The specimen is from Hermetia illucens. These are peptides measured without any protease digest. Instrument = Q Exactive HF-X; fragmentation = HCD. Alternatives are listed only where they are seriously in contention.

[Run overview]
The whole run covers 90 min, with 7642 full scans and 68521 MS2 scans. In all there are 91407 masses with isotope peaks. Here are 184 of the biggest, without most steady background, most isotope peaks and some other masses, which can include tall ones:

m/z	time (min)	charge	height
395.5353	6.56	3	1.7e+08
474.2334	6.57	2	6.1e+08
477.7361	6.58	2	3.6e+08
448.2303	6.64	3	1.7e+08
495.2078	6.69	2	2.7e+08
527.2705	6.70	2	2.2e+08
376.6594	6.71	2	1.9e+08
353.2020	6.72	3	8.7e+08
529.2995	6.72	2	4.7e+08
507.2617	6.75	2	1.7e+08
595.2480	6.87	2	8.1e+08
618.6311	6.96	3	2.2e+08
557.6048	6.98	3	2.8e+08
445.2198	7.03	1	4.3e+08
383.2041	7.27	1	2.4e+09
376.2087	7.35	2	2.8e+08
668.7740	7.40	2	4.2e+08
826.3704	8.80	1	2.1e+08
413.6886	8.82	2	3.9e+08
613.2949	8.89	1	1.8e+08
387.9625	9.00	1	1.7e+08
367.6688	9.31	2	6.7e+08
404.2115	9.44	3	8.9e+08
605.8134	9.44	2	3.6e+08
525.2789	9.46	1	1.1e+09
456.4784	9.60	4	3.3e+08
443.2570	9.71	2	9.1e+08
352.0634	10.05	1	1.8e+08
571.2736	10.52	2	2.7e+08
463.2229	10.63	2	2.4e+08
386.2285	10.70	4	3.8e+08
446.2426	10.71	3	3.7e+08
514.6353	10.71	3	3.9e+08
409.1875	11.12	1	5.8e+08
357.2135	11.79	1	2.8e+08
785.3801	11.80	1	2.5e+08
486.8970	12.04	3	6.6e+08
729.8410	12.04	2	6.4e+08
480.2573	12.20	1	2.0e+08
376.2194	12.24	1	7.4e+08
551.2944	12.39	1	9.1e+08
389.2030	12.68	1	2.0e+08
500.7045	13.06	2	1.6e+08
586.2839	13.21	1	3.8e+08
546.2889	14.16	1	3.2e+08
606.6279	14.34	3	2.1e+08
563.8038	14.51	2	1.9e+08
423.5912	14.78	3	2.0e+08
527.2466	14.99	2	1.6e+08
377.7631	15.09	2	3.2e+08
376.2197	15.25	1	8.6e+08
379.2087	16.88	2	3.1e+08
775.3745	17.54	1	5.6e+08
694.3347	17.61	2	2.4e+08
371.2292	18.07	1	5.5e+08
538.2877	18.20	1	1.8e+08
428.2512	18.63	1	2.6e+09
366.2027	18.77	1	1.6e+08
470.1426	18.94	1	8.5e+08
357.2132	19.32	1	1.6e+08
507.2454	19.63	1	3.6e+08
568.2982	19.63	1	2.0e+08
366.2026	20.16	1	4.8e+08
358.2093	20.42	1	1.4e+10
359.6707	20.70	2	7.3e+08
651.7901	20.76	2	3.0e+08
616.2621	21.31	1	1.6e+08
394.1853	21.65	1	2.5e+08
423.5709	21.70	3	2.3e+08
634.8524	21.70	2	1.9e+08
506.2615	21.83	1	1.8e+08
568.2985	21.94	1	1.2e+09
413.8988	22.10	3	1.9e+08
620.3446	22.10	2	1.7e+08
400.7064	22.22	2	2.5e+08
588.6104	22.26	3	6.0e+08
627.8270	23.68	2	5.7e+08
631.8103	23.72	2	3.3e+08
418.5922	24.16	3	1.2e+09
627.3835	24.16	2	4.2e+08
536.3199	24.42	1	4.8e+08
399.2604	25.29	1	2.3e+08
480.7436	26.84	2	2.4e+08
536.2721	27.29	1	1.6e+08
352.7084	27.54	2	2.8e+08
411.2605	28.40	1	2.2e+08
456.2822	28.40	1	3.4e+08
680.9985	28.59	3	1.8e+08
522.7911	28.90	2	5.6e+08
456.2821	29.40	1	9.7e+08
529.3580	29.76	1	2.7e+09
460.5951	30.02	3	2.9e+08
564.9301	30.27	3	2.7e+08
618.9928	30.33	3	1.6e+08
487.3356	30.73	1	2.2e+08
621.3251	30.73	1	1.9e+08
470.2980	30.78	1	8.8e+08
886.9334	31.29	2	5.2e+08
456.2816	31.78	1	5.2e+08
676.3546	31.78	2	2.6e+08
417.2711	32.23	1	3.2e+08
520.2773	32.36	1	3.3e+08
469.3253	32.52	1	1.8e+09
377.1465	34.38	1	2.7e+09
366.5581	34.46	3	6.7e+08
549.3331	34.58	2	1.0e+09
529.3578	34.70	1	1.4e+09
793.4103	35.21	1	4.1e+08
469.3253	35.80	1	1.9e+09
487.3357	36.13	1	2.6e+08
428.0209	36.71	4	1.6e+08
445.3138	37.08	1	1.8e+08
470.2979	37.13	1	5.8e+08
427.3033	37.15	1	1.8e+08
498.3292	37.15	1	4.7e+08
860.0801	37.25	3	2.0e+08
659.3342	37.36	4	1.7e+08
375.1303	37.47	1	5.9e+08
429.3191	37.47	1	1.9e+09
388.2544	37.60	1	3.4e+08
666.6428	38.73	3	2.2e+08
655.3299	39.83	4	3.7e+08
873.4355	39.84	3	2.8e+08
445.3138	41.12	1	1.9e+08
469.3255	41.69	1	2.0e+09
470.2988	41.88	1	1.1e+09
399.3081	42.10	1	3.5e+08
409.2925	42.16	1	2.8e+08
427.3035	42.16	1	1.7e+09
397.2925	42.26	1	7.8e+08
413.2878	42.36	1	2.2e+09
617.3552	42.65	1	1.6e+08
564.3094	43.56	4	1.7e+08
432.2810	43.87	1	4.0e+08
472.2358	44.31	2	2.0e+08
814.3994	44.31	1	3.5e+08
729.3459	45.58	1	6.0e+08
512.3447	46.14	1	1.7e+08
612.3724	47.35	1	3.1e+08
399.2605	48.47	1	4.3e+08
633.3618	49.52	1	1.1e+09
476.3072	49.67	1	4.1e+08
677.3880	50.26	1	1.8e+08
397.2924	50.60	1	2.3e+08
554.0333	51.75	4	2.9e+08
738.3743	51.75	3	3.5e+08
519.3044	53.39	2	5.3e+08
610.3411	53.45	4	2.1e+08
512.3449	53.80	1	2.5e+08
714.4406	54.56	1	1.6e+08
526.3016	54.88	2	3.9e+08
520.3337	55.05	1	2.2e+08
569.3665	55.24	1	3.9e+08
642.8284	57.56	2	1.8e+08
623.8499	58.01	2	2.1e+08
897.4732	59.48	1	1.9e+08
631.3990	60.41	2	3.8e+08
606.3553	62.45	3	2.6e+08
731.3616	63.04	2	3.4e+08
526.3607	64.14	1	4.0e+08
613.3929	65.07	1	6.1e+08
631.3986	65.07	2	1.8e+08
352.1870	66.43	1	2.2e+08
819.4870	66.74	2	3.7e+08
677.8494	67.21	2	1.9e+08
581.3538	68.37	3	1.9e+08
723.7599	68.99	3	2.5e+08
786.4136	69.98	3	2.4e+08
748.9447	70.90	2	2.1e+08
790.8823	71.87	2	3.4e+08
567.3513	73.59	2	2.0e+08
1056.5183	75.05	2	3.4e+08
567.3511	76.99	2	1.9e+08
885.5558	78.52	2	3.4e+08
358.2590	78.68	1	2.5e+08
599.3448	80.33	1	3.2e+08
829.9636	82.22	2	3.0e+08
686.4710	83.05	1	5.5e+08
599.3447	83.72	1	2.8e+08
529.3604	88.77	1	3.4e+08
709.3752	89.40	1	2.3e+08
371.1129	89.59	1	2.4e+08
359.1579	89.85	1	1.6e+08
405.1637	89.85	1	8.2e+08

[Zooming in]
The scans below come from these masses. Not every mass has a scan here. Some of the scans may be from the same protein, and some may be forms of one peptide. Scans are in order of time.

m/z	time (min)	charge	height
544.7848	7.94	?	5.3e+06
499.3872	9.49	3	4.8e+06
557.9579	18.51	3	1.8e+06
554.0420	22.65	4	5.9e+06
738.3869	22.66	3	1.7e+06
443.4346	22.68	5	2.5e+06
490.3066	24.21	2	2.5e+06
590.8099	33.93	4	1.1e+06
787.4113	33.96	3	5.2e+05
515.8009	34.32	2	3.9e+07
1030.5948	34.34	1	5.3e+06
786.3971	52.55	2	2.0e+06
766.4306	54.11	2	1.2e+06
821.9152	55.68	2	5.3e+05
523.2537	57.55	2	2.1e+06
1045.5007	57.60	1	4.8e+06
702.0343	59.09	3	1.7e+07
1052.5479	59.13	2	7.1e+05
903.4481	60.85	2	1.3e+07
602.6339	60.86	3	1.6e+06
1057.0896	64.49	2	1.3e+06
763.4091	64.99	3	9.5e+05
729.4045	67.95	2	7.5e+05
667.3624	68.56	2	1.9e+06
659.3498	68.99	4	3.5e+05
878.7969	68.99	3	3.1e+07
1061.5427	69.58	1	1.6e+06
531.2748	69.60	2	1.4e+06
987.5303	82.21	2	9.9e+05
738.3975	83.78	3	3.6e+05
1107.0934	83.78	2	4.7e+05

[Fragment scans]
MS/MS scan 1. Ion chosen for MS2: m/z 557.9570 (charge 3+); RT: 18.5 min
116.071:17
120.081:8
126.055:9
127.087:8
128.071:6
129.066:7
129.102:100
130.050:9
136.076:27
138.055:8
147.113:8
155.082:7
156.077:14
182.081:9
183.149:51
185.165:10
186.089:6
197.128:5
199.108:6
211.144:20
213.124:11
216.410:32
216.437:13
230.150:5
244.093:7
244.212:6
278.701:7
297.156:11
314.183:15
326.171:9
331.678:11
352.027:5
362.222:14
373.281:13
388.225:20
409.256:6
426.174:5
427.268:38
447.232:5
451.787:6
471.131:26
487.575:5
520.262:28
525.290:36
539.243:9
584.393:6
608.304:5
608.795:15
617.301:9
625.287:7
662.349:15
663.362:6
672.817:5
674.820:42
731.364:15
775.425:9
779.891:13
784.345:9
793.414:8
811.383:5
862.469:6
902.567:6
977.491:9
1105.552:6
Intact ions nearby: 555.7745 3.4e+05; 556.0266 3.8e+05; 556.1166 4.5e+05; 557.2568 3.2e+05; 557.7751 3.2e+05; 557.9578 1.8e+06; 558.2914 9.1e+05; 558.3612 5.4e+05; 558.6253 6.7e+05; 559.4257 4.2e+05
Peak assignments: 525.290 y4, 662.349 y5 +H, 331.678 y5 2+, 977.491 y8 +SDI, 1105.552 y9 +Q, 674.820 y11 2+ +DQ, 731.364 y12 2+ +I, 779.891 y13 2+ +P, 520.262 y13 3+, 211.144 b2 +IP, 608.304 y10-H2O 2+, 608.795 y10-NH3 2+, 183.149 a2, 326.171 internal-PID
Top hit: IPIDQQSDIHHRNV
Confidence: very high, 99%
Source protein: Uncharacterized protein (HERILL_LOCUS2209, A0A7R8UDV3)

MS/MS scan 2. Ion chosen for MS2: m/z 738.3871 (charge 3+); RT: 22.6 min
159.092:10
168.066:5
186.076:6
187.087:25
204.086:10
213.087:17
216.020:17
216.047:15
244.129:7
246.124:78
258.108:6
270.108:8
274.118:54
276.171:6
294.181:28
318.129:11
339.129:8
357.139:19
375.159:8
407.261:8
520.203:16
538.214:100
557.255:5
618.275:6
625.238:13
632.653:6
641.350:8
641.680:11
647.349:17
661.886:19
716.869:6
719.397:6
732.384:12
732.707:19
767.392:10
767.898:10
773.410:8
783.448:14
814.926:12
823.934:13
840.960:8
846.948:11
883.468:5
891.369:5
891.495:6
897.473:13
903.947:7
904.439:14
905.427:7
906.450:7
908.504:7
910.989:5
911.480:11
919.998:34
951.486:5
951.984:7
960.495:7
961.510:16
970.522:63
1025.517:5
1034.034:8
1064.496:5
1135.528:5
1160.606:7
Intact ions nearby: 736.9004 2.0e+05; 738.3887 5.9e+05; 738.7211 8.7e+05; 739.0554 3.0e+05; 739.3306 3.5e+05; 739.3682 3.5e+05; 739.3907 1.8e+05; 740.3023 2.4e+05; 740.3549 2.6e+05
Peak assignments: 294.181 y2 +FK, 407.261 y3 +I, 661.886 y11 2+, 719.397 y12 2+ +D, 783.448 y13 2+ +K, 840.960 y14 2+ +D, 891.495 y15 2+ +T, 919.998 y16 2+ +G, 970.522 y17 2+ +T, 647.349 y17 3+, 274.118 b2 +SW, 375.159 b3 +T, 891.369 b8, 903.947 b16 2+, 960.495 b17 2+ +I, 1034.034 b18 2+ +F, 276.171 y2-H2O, 910.989 y16-H2O 2+, 911.480 y16-NH3 2+, 961.510 y17-H2O 2+, 951.486 b17-H2O 2+, 951.984 b17-NH3 2+, 1025.517 b18-NH3 2+, 246.124 a2, 732.384 precursor-H2O 3+, 732.707 precursor-NH3 3+, 244.129 internal-DK, 159.092 W immonium
Top hit: SWTGTDKDGRKFNQGKIFK
Confidence: very high, 99%
Source protein: Elongation factor 1-gamma (HERILL_LOCUS8204, A0A7R8UQX2)

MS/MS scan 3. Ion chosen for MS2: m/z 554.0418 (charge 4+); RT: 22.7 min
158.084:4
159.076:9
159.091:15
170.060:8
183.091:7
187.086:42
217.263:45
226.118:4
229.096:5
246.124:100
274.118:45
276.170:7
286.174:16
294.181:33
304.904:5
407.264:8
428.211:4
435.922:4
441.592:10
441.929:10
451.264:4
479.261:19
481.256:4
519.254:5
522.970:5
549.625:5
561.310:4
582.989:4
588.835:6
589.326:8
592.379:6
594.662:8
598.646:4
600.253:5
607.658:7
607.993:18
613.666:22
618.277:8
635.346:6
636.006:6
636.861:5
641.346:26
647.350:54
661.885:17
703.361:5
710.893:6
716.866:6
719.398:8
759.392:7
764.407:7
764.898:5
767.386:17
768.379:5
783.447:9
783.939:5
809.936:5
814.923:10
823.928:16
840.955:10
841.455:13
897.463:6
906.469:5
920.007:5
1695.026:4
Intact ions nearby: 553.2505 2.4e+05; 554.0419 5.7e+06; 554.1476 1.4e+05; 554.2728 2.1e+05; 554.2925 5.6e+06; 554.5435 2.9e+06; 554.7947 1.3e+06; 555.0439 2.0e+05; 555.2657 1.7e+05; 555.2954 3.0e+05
The same neutral mass as scan 2, at another charge and at about the same time. Shared peaks include that scan's y2, y3, y11 2+, y12 2+, y13 2+, y14 2+, y16 2+ and y17 3+.
Peak assignments: 294.181 y2 +FK, 407.264 y3 +I, 592.379 y5 +GK, 661.885 y11 2+, 441.592 y11 3+, 719.398 y12 2+ +D, 783.447 y13 2+ +K, 840.955 y14 2+ +D, 594.662 y15 3+ +T, 920.007 y16 2+ +G, 613.666 y16 3+, 647.350 y17 3+ +T, 274.118 b2 +SW, 276.170 y2-H2O, 710.893 y12-NH3 2+, 246.124 a2, 159.076 internal-TG, 159.091 W immonium, 441.929 y11 3+ isotope, 841.455 y14 2+ isotope
Top hit: SWTGTDKDGRKFNQGKIFK
Confidence: very high, 99%
Source protein: Elongation factor 1-gamma (HERILL_LOCUS8204, A0A7R8UQX2)

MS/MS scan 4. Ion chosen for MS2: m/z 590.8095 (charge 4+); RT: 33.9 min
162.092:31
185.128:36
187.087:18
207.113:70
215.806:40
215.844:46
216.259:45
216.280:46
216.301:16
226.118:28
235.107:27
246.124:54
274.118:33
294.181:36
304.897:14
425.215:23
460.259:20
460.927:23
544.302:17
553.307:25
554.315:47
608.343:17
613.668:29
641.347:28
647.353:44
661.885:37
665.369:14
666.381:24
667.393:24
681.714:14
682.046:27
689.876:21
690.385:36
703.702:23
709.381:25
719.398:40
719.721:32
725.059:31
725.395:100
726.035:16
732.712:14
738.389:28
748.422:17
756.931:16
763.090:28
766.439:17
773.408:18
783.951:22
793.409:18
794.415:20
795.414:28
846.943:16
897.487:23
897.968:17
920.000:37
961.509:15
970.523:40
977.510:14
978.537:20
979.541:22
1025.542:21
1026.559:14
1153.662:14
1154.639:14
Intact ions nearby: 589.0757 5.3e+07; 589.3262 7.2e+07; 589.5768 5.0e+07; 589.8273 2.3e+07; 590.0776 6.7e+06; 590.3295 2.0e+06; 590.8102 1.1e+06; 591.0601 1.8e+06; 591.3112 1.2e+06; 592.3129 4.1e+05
Relative to scan 2, the neutral mass is about 147.07 Da heavier. Shared peaks include scan 2's y2, y11 2+, y12 2+, y16 2+, y17 2+ and y17 3+.
Peak assignments: 294.181 y2 +FK, 661.885 y11 2+, 719.398 y12 2+ +D, 920.000 y16 2+, 613.668 y16 3+, 970.523 y17 2+ +T, 647.353 y17 3+, 709.381 y18 3+ +W, 738.389 y19 3+ +S, 235.107 b2 +FS, 961.509 y17-H2O 2+, 207.113 a2
Top hit: FSWTGTDKDGRKFNQGKIFK
Confidence: high, 90%
Source protein: Elongation factor 1-gamma (HERILL_LOCUS8204, A0A7R8UQX2)

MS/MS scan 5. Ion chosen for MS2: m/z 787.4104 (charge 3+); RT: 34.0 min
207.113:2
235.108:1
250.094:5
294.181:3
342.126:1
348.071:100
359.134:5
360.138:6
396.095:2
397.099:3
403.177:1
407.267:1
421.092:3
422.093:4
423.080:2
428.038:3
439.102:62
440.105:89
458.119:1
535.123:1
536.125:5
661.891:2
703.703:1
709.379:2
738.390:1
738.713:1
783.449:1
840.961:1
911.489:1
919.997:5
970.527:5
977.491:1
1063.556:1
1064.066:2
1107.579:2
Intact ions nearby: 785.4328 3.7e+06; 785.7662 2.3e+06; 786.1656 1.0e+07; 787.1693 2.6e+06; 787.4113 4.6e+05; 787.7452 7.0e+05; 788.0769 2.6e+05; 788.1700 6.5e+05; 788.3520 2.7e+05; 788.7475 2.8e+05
Same neutral mass as scan 4, in a different charge state and at about the same time. Shared peaks include that scan's b2, y2, y11 2+, y16 2+, y17 2+, y18 3+ and y19 3+.
Peak assignments: 294.181 y2 +FK, 407.267 y3 +I, 661.891 y11 2+, 783.449 y13 2+ +KD, 840.961 y14 2+ +D, 919.997 y16 2+ +GT, 970.527 y17 2+ +T, 1063.556 y18 2+ +W, 709.379 y18 3+, 738.390 y19 3+ +S, 235.108 b2 +FS, 977.491 b17 2+, 1107.579 b19 2+ +IF, 911.489 y16-NH3 2+, 403.177 b3-H2O, 207.113 a2, 1064.066 y18 2+ isotope
Top hit: FSWTGTDKDGRKFNQGKIFK
Confidence: high, 90%
Source protein: Elongation factor 1-gamma (HERILL_LOCUS8204, A0A7R8UQX2)

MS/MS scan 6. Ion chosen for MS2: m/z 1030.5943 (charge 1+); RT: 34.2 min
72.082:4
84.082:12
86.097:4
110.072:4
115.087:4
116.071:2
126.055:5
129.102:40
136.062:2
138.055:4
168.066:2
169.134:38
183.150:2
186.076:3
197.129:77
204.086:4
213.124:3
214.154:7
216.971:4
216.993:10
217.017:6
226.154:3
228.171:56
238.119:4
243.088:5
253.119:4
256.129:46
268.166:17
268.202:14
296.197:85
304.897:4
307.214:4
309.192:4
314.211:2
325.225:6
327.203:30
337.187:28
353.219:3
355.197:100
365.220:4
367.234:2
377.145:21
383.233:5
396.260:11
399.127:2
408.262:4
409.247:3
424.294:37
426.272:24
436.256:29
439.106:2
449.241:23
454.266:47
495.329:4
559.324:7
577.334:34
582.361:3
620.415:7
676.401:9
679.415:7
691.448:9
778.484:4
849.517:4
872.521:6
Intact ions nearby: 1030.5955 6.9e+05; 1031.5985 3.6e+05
Peak assignments: 253.119 y2 +AY, 449.241 y4 +PV, 577.334 y5 +K, 676.401 y6 +V, 872.521 y8 +PV, 256.129 b3 +SAP, 355.197 b4 +V, 454.266 b5 +V, 582.361 b6 +K, 679.415 b7 +P, 778.484 b8 +V, 849.517 b9 +A, 436.256 b5-H2O, 327.203 a4, 426.272 a5, 268.166 internal-APV, 296.197 internal-PVV, 325.225 internal-VKP, 367.234 internal-APVV, 396.260 internal-KPVA, 424.294 internal-PVVK, 620.415 internal-PVVKPV, 72.082 V immonium, 84.082 K-NH3 immonium
Top hit: SAPVVKPVAY
Confidence: very high, 99%
Source protein: Cuticle protein 16.5 (HERILL_LOCUS4055, A0A7R8UHZ7)

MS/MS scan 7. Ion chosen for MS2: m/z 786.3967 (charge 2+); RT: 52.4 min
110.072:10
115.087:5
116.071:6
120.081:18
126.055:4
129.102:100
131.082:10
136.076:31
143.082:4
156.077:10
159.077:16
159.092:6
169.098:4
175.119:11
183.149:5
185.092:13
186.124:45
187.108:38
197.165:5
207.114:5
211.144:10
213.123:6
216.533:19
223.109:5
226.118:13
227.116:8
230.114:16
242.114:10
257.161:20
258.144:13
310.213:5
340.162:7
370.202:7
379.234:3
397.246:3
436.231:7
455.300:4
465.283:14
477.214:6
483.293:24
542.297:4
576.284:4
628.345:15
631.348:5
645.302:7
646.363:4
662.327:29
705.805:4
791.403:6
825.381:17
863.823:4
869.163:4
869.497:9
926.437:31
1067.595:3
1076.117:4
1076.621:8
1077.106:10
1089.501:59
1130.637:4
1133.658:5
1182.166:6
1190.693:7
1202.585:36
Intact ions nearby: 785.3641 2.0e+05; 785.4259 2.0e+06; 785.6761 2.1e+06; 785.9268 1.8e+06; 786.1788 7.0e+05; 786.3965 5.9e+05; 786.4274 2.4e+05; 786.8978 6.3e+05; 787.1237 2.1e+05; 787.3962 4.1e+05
Peak assignments: 175.119 y1 +R, 436.231 y3 +NF, 662.327 y5 +PE, 926.437 y7 +TY, 1089.501 y8 +Y, 1202.585 y9 +L, 185.092 b2 +(+42.01)-AA, 242.114 b3 +G, 483.293 b5 +KL, 646.363 b6 +Y, 645.302 y5-NH3, 465.283 b5-H2O, 628.345 b6-H2O, 455.300 a5, 186.124 internal-GK, 257.161 internal-AGK, 120.081 F immonium, 136.076 Y immonium
Top hit: (+42.01)-AAGKLYTYPENFR
Confidence: very high, 99%
Source protein: Elongation factor 1-gamma (HERILL_LOCUS8204, A0A7R8UQX2)

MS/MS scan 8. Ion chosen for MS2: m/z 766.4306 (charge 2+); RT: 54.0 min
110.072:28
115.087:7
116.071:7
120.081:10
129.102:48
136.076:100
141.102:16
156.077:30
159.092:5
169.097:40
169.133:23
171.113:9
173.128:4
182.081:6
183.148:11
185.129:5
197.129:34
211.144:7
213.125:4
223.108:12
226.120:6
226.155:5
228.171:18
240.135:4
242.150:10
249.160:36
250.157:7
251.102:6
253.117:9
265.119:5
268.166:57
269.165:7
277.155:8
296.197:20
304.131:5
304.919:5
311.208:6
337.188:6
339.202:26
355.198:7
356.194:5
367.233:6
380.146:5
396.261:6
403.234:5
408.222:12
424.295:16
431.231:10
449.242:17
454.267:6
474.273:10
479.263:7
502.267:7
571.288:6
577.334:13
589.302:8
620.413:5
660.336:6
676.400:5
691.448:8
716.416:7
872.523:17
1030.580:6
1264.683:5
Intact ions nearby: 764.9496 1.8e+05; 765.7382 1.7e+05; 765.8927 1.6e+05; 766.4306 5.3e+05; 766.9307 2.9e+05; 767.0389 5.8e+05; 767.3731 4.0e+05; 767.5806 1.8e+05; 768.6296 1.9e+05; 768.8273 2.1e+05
Relative to scan 6, the neutral mass is about 501.26 Da heavier. Shared peaks include that scan's y2, y4, y5, y6 and y8.
Peak assignments: 182.081 y1 +Y, 253.117 y2 +A, 449.242 y4 +PV, 577.334 y5 +K, 676.400 y6 +V, 872.523 y8 +PV, 1030.580 y10 +SA, 1264.683 y12 +AY, 169.097 b2 +AP, 268.166 b3 +V, 339.202 b4 +A, 502.267 b5 +Y, 589.302 b6 +S, 660.336 b7 +A, 431.231 y4-H2O, 250.157 b3-H2O, 571.288 b6-H2O, 141.102 a2, 311.208 a4, 474.273 a5, 169.133 internal-PV-CO, 171.113 internal-VA, 197.129 internal-PV, 223.108 internal-YS-CO, 226.155 internal-KP, 228.171 internal-VK, 251.102 internal-YS, 296.197 internal-PVV, 355.198 internal-SAPV, 367.233 internal-APVV, 396.261 internal-KPVA, 620.413 internal-PVVKPV, 136.076 Y immonium
Top hit: APVAYSAPVVKPVAY
Confidence: very high, 99%
Source protein: Cuticle protein 16.5 (HERILL_LOCUS4055, A0A7R8UHZ7)

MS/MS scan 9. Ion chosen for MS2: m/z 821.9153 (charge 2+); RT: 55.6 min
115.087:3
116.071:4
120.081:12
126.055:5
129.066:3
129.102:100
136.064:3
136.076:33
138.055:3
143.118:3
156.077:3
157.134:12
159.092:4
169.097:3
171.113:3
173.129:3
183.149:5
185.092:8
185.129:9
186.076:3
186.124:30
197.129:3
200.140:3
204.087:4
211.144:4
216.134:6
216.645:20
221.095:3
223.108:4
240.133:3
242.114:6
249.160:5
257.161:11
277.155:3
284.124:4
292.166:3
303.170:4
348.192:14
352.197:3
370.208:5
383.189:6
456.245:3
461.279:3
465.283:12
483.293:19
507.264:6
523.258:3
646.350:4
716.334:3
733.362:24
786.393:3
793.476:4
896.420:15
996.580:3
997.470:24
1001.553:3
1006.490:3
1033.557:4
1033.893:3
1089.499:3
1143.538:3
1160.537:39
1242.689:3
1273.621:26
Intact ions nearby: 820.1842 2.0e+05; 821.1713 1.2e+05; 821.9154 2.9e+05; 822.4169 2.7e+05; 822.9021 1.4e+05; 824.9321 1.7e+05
Relative to scan 7, the neutral mass is about 71.04 Da heavier. Recurring here: scan 7's b2, b3, b5 and b6. Shifted by that mass: scan 7's y3 to 507.264 (y4 here), y5 to 733.362 (y6 here), y7 to 997.470 (y8 here), y8 to 1160.537 (y9 here), y9 to 1273.621 (y10 here).
Peak assignments: 507.264 y4, 733.362 y6 +PE, 896.420 y7 +Y, 997.470 y8 +T, 1160.537 y9 +Y, 1273.621 y10 +L, 185.092 b2 +(+42.01)-AA, 242.114 b3 +G, 370.208 b4 +K, 483.293 b5 +L, 646.350 b6 +Y, 716.334 y6-NH3, 352.197 b4-H2O, 465.283 b5-H2O, 129.066 internal-AG, 186.124 internal-GK, 249.160 internal-LY-CO, 257.161 internal-AGK, 277.155 internal-LY, 120.081 F immonium, 136.076 Y immonium
Top hit: (+42.01)-AAGKLYTYPENFRA
Confidence: very high, 99%
Source protein: Elongation factor 1-gamma (HERILL_LOCUS8204, A0A7R8UQX2)

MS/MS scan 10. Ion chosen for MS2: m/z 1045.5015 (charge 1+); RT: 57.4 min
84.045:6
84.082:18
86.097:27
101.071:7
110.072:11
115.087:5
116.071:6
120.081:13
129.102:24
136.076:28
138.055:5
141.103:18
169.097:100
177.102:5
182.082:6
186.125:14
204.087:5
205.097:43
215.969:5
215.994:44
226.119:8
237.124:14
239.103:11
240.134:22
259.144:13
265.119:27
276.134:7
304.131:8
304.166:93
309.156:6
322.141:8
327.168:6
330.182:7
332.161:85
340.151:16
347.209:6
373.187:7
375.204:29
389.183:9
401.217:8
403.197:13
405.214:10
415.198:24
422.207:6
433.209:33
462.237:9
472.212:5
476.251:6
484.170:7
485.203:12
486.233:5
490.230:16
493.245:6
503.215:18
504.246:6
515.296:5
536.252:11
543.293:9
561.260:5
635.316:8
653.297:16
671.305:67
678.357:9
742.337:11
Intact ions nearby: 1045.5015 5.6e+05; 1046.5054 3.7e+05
Peak assignments: 182.082 y1 +Y, 239.103 y2 +G, 340.151 y3 +T, 503.215 y4 +Y, 671.305 y6 +PA, 742.337 y7 +A, 205.097 b2 +GF, 304.166 b3 +V, 375.204 b4 +A, 543.293 b6 +PA, 322.141 y3-H2O, 485.203 y4-H2O, 653.297 y6-H2O, 177.102 a2, 347.209 a4, 515.296 a6, 240.134 internal-APA, 332.161 internal-PAY, 403.197 internal-APAY, 433.209 internal-PAYT, 490.230 internal-PAYTG, 120.081 F immonium, 136.076 Y immonium
Top hit: GFVAPAYTGY
Confidence: very high, 99%
Source protein: Cuticle protein 16.5 (HERILL_LOCUS4055, A0A7R8UHZ7)

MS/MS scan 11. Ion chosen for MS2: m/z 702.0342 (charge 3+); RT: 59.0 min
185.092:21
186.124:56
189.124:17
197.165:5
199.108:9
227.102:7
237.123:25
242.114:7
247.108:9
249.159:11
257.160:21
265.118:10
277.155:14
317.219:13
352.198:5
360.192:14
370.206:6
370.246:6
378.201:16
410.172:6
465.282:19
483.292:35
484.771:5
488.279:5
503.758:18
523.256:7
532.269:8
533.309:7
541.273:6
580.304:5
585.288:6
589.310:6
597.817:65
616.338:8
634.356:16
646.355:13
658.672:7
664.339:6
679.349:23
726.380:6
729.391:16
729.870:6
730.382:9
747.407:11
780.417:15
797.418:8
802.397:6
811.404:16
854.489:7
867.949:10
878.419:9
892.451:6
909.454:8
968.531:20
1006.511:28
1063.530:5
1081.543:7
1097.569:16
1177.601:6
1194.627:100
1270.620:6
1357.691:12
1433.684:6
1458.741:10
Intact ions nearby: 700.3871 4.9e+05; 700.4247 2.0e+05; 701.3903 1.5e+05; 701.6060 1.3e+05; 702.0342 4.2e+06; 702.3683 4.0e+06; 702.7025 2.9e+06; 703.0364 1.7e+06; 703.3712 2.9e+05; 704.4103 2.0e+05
Against scan 9, the neutral mass is about 461.26 Da heavier. Shared peaks include that scan's b2, b3, b4, b5 and b6. Moved by the same mass: that scan's y4 to 968.531 (y8 here), y6 to 1194.627 (y10 here), y7 to 1357.691 (y11 here), y8 to 1458.741 (y12 here).
Peak assignments: 189.124 y2 +GL, 317.219 y3 +K, 854.489 y7, 968.531 y8 +N, 484.771 y8 2+, 1097.569 y9 +E, 1194.627 y10 +P, 597.817 y10 2+, 1357.691 y11 +Y, 679.349 y11 2+, 1458.741 y12 +T, 729.870 y12 2+, 811.404 y13 2+ +Y, 867.949 y14 2+ +L, 185.092 b2 +(+42.01)-AA, 242.114 b3 +G, 370.206 b4 +K, 483.292 b5 +L, 646.355 b6 +Y, 747.407 b7 +T, 1177.601 y10-NH3, 589.310 y10-NH3 2+, 802.397 y13-H2O 2+, 352.198 b4-H2O, 465.282 b5-H2O, 729.391 b7-H2O, 730.382 b7-NH3, 892.451 b8-H2O, 186.124 internal-GK, 199.108 internal-PE-CO, 227.102 internal-PE, 237.123 internal-YT-CO, 247.108 internal-YT-H2O, 249.159 internal-LY-CO, 257.160 internal-AGK, 265.118 internal-YT, 277.155 internal-LY, 360.192 internal-LYT-H2O, 370.246 internal-AGKL, 378.201 internal-LYT
Top hit: (+42.01)-AAGKLYTYPENFRAYKGL
Confidence: very high, 99%
Source protein: Elongation factor 1-gamma (HERILL_LOCUS8204, A0A7R8UQX2)

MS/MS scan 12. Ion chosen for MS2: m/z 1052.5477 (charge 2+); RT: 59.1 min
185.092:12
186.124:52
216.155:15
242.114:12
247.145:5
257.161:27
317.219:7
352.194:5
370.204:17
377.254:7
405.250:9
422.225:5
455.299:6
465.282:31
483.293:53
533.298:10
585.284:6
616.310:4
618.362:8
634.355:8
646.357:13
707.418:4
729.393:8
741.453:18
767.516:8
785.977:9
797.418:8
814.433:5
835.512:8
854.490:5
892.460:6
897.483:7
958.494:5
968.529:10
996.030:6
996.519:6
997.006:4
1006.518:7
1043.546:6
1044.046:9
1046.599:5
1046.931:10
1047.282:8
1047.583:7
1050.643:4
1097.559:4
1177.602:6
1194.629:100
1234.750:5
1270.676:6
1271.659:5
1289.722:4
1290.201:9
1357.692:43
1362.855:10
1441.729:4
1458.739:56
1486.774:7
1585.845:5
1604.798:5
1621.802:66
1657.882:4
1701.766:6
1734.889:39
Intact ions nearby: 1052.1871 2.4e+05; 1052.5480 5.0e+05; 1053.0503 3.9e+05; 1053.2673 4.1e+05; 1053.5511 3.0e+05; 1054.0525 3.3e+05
The same neutral mass as scan 11, in a different charge state and at about the same time. Recurring here: scan 11's b5, b6, y3, y7, y8, y10, y11 and y12.
Peak assignments: 317.219 y3 +KGL, 707.418 y6 +RAY, 854.490 y7 +F, 968.529 y8 +N, 1194.629 y10 +PE, 1357.692 y11 +Y, 1458.739 y12 +T, 1621.802 y13 +Y, 1734.889 y14 +L, 996.030 y17 2+ +AGK, 185.092 b2 +(+42.01)-AA, 242.114 b3 +G, 483.293 b5 +KL, 646.357 b6 +Y, 958.494 b16 2+, 1177.602 y10-NH3, 352.194 b4-H2O, 465.282 b5-H2O, 729.393 b7-H2O, 892.460 b8-H2O, 455.299 a5, 618.362 a6, 1043.546 precursor-H2O 2+, 186.124 internal-GK, 257.161 internal-AGK, 405.250 internal-KLY, 1044.046 precursor-H2O 2+ isotope
Top hit: (+42.01)-AAGKLYTYPENFRAYKGL
Confidence: very high, 99%
Source protein: Elongation factor 1-gamma (HERILL_LOCUS8204, A0A7R8UQX2)

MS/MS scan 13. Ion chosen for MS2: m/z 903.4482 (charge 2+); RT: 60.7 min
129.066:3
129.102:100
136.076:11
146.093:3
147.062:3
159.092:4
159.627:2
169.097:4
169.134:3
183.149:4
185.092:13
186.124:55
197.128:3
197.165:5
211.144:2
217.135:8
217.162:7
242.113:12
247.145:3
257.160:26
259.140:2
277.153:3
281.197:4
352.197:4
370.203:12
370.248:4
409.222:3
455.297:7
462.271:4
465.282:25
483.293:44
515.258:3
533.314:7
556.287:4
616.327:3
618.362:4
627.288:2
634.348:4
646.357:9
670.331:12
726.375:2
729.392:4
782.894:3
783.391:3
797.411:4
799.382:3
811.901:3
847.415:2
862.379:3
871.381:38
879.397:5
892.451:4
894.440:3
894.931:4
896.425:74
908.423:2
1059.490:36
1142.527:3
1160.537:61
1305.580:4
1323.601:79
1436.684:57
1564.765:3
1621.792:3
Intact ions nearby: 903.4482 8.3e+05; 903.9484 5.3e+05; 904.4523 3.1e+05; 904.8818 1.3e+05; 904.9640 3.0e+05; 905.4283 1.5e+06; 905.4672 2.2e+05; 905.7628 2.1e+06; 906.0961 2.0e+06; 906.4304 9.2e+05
Against scan 9, this peptide measures about 163.07 Da heavier. The peaks in common include scan 9's b2, b3, b5 and b6. Moved by the same mass: scan 9's y4 to 670.331 (y5 here), y6 to 896.425 (y7 here), y7 to 1059.490 (y8 here), y8 to 1160.537 (y9 here), y9 to 1323.601 (y10 here).
Peak assignments: 409.222 y3 +RAY, 556.287 y4 +F, 670.331 y5 +N, 896.425 y7 +PE, 1059.490 y8 +Y, 1160.537 y9 +T, 1323.601 y10 +Y, 1436.684 y11 +L, 782.894 y12 2+ +K, 1621.792 y13 +G, 185.092 b2 +(+42.01)-AA, 242.113 b3 +G, 483.293 b5 +KL, 646.357 b6 +Y, 879.397 y7-NH3, 1142.527 y9-H2O, 1305.580 y10-H2O, 352.197 b4-H2O, 465.282 b5-H2O, 729.392 b7-H2O, 892.451 b8-H2O, 455.297 a5, 618.362 a6, 894.440 precursor-H2O 2+, 894.931 precursor-NH3 2+, 129.066 internal-AG, 186.124 internal-GK, 257.160 internal-AGK, 277.153 internal-LY, 370.248 internal-AGKL, 462.271 internal-GKLY, 136.076 Y immonium, 783.391 y12 2+ isotope
Top hit: (+42.01)-AAGKLYTYPENFRAY
Confidence: very high, 99%
Source protein: Elongation factor 1-gamma (HERILL_LOCUS8204, A0A7R8UQX2)

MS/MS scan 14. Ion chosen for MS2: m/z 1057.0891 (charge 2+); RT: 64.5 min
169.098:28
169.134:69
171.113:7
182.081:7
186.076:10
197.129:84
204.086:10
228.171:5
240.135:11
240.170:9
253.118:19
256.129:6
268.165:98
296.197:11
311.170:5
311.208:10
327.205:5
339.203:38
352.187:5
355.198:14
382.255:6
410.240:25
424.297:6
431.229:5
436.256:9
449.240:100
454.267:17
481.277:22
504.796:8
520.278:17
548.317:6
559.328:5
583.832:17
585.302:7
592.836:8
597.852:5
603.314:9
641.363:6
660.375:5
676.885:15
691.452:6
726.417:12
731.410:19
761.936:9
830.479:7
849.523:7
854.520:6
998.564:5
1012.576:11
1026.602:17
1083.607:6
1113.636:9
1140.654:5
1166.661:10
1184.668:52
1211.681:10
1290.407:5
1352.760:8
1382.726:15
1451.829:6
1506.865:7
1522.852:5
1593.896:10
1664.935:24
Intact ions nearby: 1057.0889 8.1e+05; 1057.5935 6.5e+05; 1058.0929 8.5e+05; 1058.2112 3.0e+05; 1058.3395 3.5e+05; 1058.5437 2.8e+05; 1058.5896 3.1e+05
Compared with scan 6, this peptide measures about 1082.58 Da heavier. Shared peaks include that scan's b3, b4, b5, b9, y2 and y4. Shifted by that mass: that scan's b6 to 1664.935 (b18 here).
Peak assignments: 182.081 y1 +Y, 253.118 y2 +A, 352.187 y3 +V, 449.240 y4 +P, 520.278 y5 +A, 256.129 b3 +SAP, 355.198 b4 +V, 454.267 b5 +V, 849.523 b9, 1012.576 b10 +Y, 1113.636 b11 +T, 1184.668 b12 +A, 592.836 b12 2+, 641.363 b13 2+ +P, 1352.760 b14 +A, 676.885 b14 2+, 1451.829 b15 +V, 726.417 b15 2+, 1522.852 b16 +A, 761.936 b16 2+, 1593.896 b17 +A, 1664.935 b18 +A, 431.229 y4-H2O, 436.256 b5-H2O, 548.317 b11-H2O 2+, 1166.661 b12-H2O, 583.832 b12-H2O 2+, 327.205 a4, 240.135 internal-APA, 268.165 internal-APV, 296.197 internal-PVV, 311.170 internal-AAAP, 339.203 internal-APAV, 410.240 internal-PAVAA, 481.277 internal-PAVAAA, 603.314 internal-PVAYTA
Top hit: SAPVVKPVAYTAPAVAAAPVAY
Confidence: very high, 99%
Source protein: Cuticle protein 16.5 (HERILL_LOCUS4055, A0A7R8UHZ7)

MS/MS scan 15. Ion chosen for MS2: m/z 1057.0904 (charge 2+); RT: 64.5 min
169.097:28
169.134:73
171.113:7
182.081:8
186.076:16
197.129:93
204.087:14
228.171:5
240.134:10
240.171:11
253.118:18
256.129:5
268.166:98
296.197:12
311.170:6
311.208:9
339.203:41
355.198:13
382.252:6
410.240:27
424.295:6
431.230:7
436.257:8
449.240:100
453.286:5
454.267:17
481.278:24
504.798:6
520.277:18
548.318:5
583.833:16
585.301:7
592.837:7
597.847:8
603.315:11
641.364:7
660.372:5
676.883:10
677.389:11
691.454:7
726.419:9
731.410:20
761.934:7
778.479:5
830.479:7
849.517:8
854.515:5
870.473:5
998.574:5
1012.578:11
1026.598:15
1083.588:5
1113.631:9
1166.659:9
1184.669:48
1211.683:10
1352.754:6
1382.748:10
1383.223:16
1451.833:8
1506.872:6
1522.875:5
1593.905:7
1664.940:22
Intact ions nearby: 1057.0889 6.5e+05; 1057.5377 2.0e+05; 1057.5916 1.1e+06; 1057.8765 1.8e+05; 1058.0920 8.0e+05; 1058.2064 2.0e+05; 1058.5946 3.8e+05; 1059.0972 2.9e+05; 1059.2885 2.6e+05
Same precursor as scan 14 and at about the same time. The peaks in common include that scan's b16, b16 2+, b17, b18, y1, y2, y4 and y5.
Peak assignments: 182.081 y1 +Y, 253.118 y2 +A, 449.240 y4 +PV, 520.277 y5 +A, 256.129 b3 +SAP, 355.198 b4 +V, 454.267 b5 +V, 778.479 b8 +KPV, 849.517 b9 +A, 1012.578 b10 +Y, 1113.631 b11 +T, 1184.669 b12 +A, 592.837 b12 2+, 641.364 b13 2+ +P, 1352.754 b14 +A, 676.883 b14 2+, 1451.833 b15 +V, 726.419 b15 2+, 1522.875 b16 +A, 761.934 b16 2+, 1593.905 b17 +A, 1664.940 b18 +A, 431.230 y4-H2O, 1083.588 y12-H2O, 436.257 b5-H2O, 548.318 b11-H2O 2+, 1166.659 b12-H2O, 583.833 b12-H2O 2+, 240.134 internal-APA, 268.166 internal-APV, 296.197 internal-PVV, 311.170 internal-AAAP, 339.203 internal-APAV, 410.240 internal-PAVAA, 424.295 internal-PVVK, 481.278 internal-PAVAAA, 603.315 internal-PVAYTA, 677.389 b14 2+ isotope
Top hit: SAPVVKPVAYTAPAVAAAPVAY
Confidence: very high, 99%
Source protein: Cuticle protein 16.5 (HERILL_LOCUS4055, A0A7R8UHZ7)

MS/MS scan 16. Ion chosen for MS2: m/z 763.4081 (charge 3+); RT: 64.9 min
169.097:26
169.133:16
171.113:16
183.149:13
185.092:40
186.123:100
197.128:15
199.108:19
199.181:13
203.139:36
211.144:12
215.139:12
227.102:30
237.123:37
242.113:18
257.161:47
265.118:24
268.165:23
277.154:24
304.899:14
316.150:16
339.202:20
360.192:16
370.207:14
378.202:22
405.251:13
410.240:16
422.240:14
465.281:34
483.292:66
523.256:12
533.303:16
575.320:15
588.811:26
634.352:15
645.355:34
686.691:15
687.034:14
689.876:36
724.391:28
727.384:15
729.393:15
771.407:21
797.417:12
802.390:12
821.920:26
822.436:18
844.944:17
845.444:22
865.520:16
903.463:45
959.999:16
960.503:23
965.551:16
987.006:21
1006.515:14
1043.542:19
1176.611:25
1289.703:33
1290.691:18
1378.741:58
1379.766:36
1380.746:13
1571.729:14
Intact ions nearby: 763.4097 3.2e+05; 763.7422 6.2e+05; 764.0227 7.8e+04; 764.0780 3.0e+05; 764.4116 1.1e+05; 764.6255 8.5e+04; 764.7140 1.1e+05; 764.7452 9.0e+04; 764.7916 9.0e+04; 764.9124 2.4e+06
Relative to scan 12, the neutral mass is about 184.12 Da heavier. Shared peaks include that scan's b2, b3 and b5. Moved by the same mass: scan 12's y10 to 1378.741 (y12 here).
Peak assignments: 203.139 y2 +IA, 1378.741 y12, 689.876 y12 2+, 771.407 y13 2+ +Y, 903.463 y15 2+ +YT, 959.999 y16 2+ +L, 185.092 b2 +(+42.01)-AA, 242.113 b3 +G, 370.207 b4 +K, 483.292 b5 +L, 987.006 b17 2+, 1043.542 b18 2+ +L, 465.281 b5-H2O, 729.393 b7-H2O, 257.161 internal-AGK, 360.192 internal-LYT-H2O, 378.202 internal-LYT, 405.251 internal-KLY, 960.503 y16 2+ isotope
Top hit: (+42.01)-AAGKLYTYPENFRAYKGLIA
Confidence: high, 90%
Source protein: Elongation factor 1-gamma (HERILL_LOCUS8204, A0A7R8UQX2)

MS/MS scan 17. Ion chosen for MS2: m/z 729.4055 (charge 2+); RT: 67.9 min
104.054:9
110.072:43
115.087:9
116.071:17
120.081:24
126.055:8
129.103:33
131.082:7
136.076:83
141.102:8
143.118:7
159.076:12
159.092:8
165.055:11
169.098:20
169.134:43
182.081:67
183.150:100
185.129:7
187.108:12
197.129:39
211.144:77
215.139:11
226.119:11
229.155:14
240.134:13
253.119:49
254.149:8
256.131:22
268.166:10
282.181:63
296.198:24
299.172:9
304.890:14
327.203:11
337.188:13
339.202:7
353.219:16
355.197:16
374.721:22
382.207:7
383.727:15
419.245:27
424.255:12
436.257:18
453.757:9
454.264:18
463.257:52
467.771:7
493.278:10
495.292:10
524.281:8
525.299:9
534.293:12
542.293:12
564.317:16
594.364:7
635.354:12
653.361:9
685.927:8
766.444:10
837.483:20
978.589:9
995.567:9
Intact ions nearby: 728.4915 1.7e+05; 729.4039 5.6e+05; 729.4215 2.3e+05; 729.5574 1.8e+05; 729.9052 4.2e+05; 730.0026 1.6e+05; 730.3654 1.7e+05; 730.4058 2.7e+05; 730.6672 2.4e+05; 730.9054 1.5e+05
Peak assignments: 182.081 y1 +Y, 253.119 y2 +A, 463.257 y4 +PI, 534.293 y5 +A, 159.076 b2 +SA, 256.131 b3 +P, 355.197 b4 +V, 454.264 b5 +V, 653.361 b8 +GAA, 995.567 b12, 337.188 b4-H2O, 436.257 b5-H2O, 493.278 b6-H2O, 564.317 b7-H2O, 635.354 b8-H2O, 131.082 a2, 327.203 a4, 240.134 internal-AAP, 268.166 internal-APV, 282.181 internal-API, 296.198 internal-PVV, 299.172 internal-VGAA, 353.219 internal-PVVG, 424.255 internal-PVVGA, 495.292 internal-PVVGAA, 136.076 Y immonium
Top hit: SAPVVGAAVTAAPIAY
Confidence: very high, 99%
Source protein: Cuticle protein 16.5 (HERILL_LOCUS4055, A0A7R8UHZ7)

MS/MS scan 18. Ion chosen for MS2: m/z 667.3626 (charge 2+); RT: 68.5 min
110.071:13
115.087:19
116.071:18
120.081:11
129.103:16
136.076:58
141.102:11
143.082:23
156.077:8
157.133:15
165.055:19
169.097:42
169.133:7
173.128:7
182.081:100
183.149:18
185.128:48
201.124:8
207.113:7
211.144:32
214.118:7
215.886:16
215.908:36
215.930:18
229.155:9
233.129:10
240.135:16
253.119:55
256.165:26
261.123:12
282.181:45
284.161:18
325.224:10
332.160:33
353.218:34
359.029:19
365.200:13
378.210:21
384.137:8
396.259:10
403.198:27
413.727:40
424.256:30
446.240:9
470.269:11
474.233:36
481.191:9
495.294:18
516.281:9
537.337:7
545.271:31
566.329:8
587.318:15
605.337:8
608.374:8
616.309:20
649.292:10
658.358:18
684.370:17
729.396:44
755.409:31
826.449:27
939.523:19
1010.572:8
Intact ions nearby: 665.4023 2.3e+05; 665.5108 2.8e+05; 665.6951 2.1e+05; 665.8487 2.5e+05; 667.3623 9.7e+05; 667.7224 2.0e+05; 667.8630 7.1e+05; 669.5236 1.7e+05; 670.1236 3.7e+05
Peak assignments: 605.337 y6, 403.198 b4, 658.358 b7 +VVG, 729.396 b8 +A, 826.449 b9 +P, 939.523 b10 +I, 1010.572 b11 +A, 587.318 y6-H2O, 207.113 a2, 120.081 F immonium, 136.076 Y immonium
Top hit: YAAPVVGAPIATGF
Confidence: moderate, 75%
Source protein: Cuticle protein 16.5 (HERILL_LOCUS4055, A0A7R8UHZ7), if the peptide is right

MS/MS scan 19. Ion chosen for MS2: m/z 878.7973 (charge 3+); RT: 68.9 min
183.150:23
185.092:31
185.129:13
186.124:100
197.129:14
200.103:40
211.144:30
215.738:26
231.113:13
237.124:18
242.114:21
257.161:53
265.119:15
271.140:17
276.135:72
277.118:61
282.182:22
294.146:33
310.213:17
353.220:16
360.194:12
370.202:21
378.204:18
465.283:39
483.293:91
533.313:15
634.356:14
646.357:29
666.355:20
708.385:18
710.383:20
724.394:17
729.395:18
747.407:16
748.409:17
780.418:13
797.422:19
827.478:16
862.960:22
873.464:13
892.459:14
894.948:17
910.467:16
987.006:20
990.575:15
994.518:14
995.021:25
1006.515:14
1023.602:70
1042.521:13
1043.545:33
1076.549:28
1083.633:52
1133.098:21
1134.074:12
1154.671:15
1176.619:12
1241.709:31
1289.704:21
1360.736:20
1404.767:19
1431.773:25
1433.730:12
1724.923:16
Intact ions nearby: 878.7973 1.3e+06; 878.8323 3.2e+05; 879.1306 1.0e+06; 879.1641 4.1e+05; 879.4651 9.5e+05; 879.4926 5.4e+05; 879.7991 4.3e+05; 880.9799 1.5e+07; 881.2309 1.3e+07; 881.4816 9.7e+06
Relative to scan 16, this peptide measures about 346.17 Da heavier. Recurring here: scan 16's b2, b3, b5, b17 2+ and b18 2+. Shifted by that mass, divided by the ion's charge: that scan's y12 to 1724.923 (y15 here), y12 2+ to 862.960 (y15 2+ here), y15 2+ to 1076.549 (y18 2+ here), y16 2+ to 1133.098 (y19 2+ here).
Peak assignments: 294.146 y2 +QF, 1724.923 y15, 862.960 y15 2+, 995.021 y17 2+ +TY, 1076.549 y18 2+ +Y, 1133.098 y19 2+ +L, 185.092 b2 +(+42.01)-AA, 242.114 b3 +G, 483.293 b5 +KL, 646.357 b6 +Y, 747.407 b7 +T, 910.467 b8 +Y, 987.006 b17 2+, 1043.545 b18 2+ +L, 276.135 y2-H2O, 277.118 y2-NH3, 465.283 b5-H2O, 729.395 b7-H2O, 892.459 b8-H2O, 257.161 internal-AGK, 271.140 internal-AAQ, 360.194 internal-LYT-H2O, 378.204 internal-LYT
Top hit: (+42.01)-AAGKLYTYPENFRAYKGLIAAQF
Confidence: high, 90%
Source protein: Elongation factor 1-gamma (HERILL_LOCUS8204, A0A7R8UQX2)

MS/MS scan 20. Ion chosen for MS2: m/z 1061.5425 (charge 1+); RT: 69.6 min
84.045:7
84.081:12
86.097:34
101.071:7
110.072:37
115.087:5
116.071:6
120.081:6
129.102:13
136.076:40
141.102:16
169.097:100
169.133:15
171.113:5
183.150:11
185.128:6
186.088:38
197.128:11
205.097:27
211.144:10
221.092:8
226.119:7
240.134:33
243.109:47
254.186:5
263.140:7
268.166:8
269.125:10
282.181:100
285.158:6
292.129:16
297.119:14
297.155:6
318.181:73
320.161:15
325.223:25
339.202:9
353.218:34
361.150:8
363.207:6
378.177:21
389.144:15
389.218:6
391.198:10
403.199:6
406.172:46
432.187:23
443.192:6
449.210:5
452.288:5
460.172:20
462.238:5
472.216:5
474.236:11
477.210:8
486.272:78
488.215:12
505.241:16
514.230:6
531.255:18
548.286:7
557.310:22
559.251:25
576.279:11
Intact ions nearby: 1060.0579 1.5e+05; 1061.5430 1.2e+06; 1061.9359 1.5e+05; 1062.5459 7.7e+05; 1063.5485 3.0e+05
Peak assignments: 205.097 y1 +W, 318.181 y2 +L, 389.218 y3 +A, 486.272 y4 +P, 557.310 y5 +A, 186.088 b2 +NA, 243.109 b3 +G, 406.172 b4 +Y, 505.241 b5 +V, 576.279 b6 +A, 488.215 b5-NH3, 559.251 b6-NH3, 378.177 a4, 548.286 a6, 240.134 internal-APA, 268.166 internal-VAP, 282.181 internal-PAL, 292.129 internal-AGY, 320.161 internal-GYV, 339.202 internal-VAPA, 353.218 internal-APAL, 391.198 internal-AGYV, 86.097 L/I immonium, 136.076 Y immonium
Top hit: NAGYVAPALW
Confidence: very high, 99%
Source protein: Cuticle protein 16.5 (HERILL_LOCUS4055, A0A7R8UHZ7)

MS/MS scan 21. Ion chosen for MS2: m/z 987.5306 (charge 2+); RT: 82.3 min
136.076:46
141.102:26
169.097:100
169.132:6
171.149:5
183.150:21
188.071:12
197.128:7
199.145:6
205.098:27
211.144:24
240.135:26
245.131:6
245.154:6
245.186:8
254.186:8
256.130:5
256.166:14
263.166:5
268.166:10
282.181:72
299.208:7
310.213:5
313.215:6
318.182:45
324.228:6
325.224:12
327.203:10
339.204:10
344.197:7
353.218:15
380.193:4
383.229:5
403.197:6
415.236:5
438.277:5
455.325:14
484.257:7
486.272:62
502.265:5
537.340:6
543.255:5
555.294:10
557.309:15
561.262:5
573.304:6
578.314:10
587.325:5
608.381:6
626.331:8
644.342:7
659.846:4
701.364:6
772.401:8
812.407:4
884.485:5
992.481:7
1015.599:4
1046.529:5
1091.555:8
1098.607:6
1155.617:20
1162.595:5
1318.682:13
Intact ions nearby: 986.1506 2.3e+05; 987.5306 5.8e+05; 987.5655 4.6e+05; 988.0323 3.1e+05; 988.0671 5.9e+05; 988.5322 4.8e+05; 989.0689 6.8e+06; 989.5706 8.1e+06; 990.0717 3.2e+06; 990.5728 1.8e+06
Compared with scan 20, this peptide measures about 912.51 Da heavier. Shared peaks include that scan's y1, y2, y4 and y5. Shifted by that mass: scan 20's b3 to 1155.617 (b13 here), b4 to 1318.682 (b14 here).
Peak assignments: 205.098 y1 +W, 318.182 y2 +L, 486.272 y4 +PA, 557.309 y5 +A, 199.145 b2 +VV, 256.166 b3 +G, 327.203 b4 +A, 537.340 b6 +PI, 608.381 b7 +A, 1155.617 b13, 1318.682 b14 +Y, 171.149 a2, 299.208 a4, 240.135 internal-APA, 268.166 internal-VAP, 282.181 internal-API, 339.204 internal-GAPI, 353.218 internal-APIA, 383.229 internal-PIAT, 136.076 Y immonium
Top hit: VVGAPIATGFNAGYVAPALW
Confidence: very high, 99%
Source protein: Cuticle protein 16.5 (HERILL_LOCUS4055, A0A7R8UHZ7)

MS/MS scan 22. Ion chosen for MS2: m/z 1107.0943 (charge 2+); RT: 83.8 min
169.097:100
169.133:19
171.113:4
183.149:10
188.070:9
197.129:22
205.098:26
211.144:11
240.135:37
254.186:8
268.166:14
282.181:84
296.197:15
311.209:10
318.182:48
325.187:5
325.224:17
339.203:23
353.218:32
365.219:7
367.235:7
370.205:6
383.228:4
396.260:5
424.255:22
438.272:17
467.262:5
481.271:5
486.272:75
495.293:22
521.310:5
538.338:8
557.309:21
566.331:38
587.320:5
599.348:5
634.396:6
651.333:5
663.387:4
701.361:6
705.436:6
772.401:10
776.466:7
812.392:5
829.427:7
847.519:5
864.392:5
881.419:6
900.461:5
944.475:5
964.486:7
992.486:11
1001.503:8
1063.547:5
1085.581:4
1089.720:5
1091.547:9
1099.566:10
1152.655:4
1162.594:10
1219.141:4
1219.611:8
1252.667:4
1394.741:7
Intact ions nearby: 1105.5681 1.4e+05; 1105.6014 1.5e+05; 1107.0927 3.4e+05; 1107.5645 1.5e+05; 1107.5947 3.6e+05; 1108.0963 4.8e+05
Against scan 21, this peptide measures about 239.13 Da heavier. Recurring here: that scan's y1, y2, y4 and y5. Moved by the same mass: scan 21's b2 to 438.272 (b5 here), b3 to 495.293 (b6 here), b4 to 566.331 (b7 here), b6 to 776.466 (b9 here), b13 to 1394.741 (b16 here).
Peak assignments: 205.098 y1 +W, 318.182 y2 +L, 486.272 y4 +PA, 557.309 y5 +A, 240.135 b3 +AAP, 339.203 b4 +V, 438.272 b5 +V, 495.293 b6 +G, 566.331 b7 +A, 663.387 b8 +P, 776.466 b9 +I, 1394.741 b16, 311.209 a4, 538.338 a7, 268.166 internal-APV, 282.181 internal-API, 296.197 internal-PVV, 325.187 internal-VGAP, 353.218 internal-PVVG, 367.235 internal-APVV, 383.228 internal-PIAT, 424.255 internal-PVVGA, 521.310 internal-PVVGAP, 587.320 internal-PIATGF
Top hit: AAPVVGAPIATGFNAGYVAPALW
Confidence: very high, 99%
Source protein: Cuticle protein 16.5 (HERILL_LOCUS4055, A0A7R8UHZ7)

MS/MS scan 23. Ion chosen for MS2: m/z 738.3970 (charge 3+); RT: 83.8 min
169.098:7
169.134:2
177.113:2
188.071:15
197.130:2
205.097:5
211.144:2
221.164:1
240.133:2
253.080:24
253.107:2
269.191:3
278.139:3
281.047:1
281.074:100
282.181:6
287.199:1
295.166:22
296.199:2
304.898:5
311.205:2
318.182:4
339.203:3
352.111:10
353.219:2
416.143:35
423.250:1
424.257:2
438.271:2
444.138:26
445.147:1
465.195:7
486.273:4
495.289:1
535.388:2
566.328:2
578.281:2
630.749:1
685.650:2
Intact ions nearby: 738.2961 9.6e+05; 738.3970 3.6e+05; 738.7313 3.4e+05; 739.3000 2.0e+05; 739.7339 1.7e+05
The same neutral mass as scan 22, at another charge and at about the same time. Shared peaks include that scan's b3, b4, b5, b6, b7, y1, y2 and y4.
Peak assignments: 205.097 y1 +W, 318.182 y2 +L, 486.273 y4 +PA, 240.133 b3 +AAP, 339.203 b4 +V, 438.271 b5 +V, 495.289 b6 +G, 566.328 b7 +A
Top hit: AAPVVGAPIATGFNAGYVAPALW
Confidence: high, 90%
Source protein: Cuticle protein 16.5 (HERILL_LOCUS4055, A0A7R8UHZ7)

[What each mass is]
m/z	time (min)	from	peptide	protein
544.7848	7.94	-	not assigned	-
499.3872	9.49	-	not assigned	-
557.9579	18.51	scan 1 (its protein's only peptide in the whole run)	IPIDQQSDIHHRNV	Uncharacterized protein (A0A7R8UDV3) (rests on one peptide)
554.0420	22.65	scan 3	SWTGTDKDGRKFNQGKIFK	Elongation factor 1-gamma (A0A7R8UQX2)
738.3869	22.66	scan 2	SWTGTDKDGRKFNQGKIFK	Elongation factor 1-gamma (A0A7R8UQX2)
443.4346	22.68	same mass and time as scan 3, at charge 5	SWTGTDKDGRKFNQGKIFK	Elongation factor 1-gamma (A0A7R8UQX2)
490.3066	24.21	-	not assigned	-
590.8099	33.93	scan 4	FSWTGTDKDGRKFNQGKIFK	Elongation factor 1-gamma (A0A7R8UQX2)
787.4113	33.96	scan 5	FSWTGTDKDGRKFNQGKIFK	Elongation factor 1-gamma (A0A7R8UQX2)
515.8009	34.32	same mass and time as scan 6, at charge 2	SAPVVKPVAY	Cuticle protein 16.5 (A0A7R8UHZ7)
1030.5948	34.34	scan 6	SAPVVKPVAY	Cuticle protein 16.5 (A0A7R8UHZ7)
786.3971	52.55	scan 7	(+42.01)-AAGKLYTYPENFR	Elongation factor 1-gamma (A0A7R8UQX2)
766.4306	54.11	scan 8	APVAYSAPVVKPVAY	Cuticle protein 16.5 (A0A7R8UHZ7)
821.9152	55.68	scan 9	(+42.01)-AAGKLYTYPENFRA	Elongation factor 1-gamma (A0A7R8UQX2)
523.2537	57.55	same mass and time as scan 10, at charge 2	GFVAPAYTGY	Cuticle protein 16.5 (A0A7R8UHZ7)
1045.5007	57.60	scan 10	GFVAPAYTGY	Cuticle protein 16.5 (A0A7R8UHZ7)
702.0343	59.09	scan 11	(+42.01)-AAGKLYTYPENFRAYKGL	Elongation factor 1-gamma (A0A7R8UQX2)
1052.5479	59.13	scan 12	(+42.01)-AAGKLYTYPENFRAYKGL	Elongation factor 1-gamma (A0A7R8UQX2)
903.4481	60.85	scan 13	(+42.01)-AAGKLYTYPENFRAY	Elongation factor 1-gamma (A0A7R8UQX2)
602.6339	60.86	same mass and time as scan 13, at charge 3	(+42.01)-AAGKLYTYPENFRAY	Elongation factor 1-gamma (A0A7R8UQX2)
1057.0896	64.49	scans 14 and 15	SAPVVKPVAYTAPAVAAAPVAY	Cuticle protein 16.5 (A0A7R8UHZ7)
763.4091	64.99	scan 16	(+42.01)-AAGKLYTYPENFRAYKGLIA	Elongation factor 1-gamma (A0A7R8UQX2)
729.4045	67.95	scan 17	SAPVVGAAVTAAPIAY	Cuticle protein 16.5 (A0A7R8UHZ7)
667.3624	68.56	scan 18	YAAPVVGAPIATGF (uncertain)	Cuticle protein 16.5 (A0A7R8UHZ7), if the peptide is right
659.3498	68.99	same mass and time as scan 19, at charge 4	(+42.01)-AAGKLYTYPENFRAYKGLIAAQF	Elongation factor 1-gamma (A0A7R8UQX2)
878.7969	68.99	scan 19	(+42.01)-AAGKLYTYPENFRAYKGLIAAQF	Elongation factor 1-gamma (A0A7R8UQX2)
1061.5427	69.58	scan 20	NAGYVAPALW	Cuticle protein 16.5 (A0A7R8UHZ7)
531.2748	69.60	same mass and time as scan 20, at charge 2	NAGYVAPALW	Cuticle protein 16.5 (A0A7R8UHZ7)
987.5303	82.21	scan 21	VVGAPIATGFNAGYVAPALW	Cuticle protein 16.5 (A0A7R8UHZ7)
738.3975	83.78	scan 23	AAPVVGAPIATGFNAGYVAPALW	Cuticle protein 16.5 (A0A7R8UHZ7)
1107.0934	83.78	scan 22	AAPVVGAPIATGFNAGYVAPALW	Cuticle protein 16.5 (A0A7R8UHZ7)

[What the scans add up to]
- Scans 2, 3, 4, 5, 7, 9, 11, 12, 13, 16 and 19: 8 peptides of Elongation factor 1-gamma (HERILL_LOCUS8204, A0A7R8UQX2). These scans cover residues 2-24 and 402-421 of its 421 residues.
- Scans 6, 8, 10, 14, 15, 17, 20, 21, 22 and 23: 8 peptides of Cuticle protein 16.5 (HERILL_LOCUS4055, A0A7R8UHZ7). These scans cover residues 17-42, 55-86 and 104-126 of its 132 residues. Scan 18 may belong here too.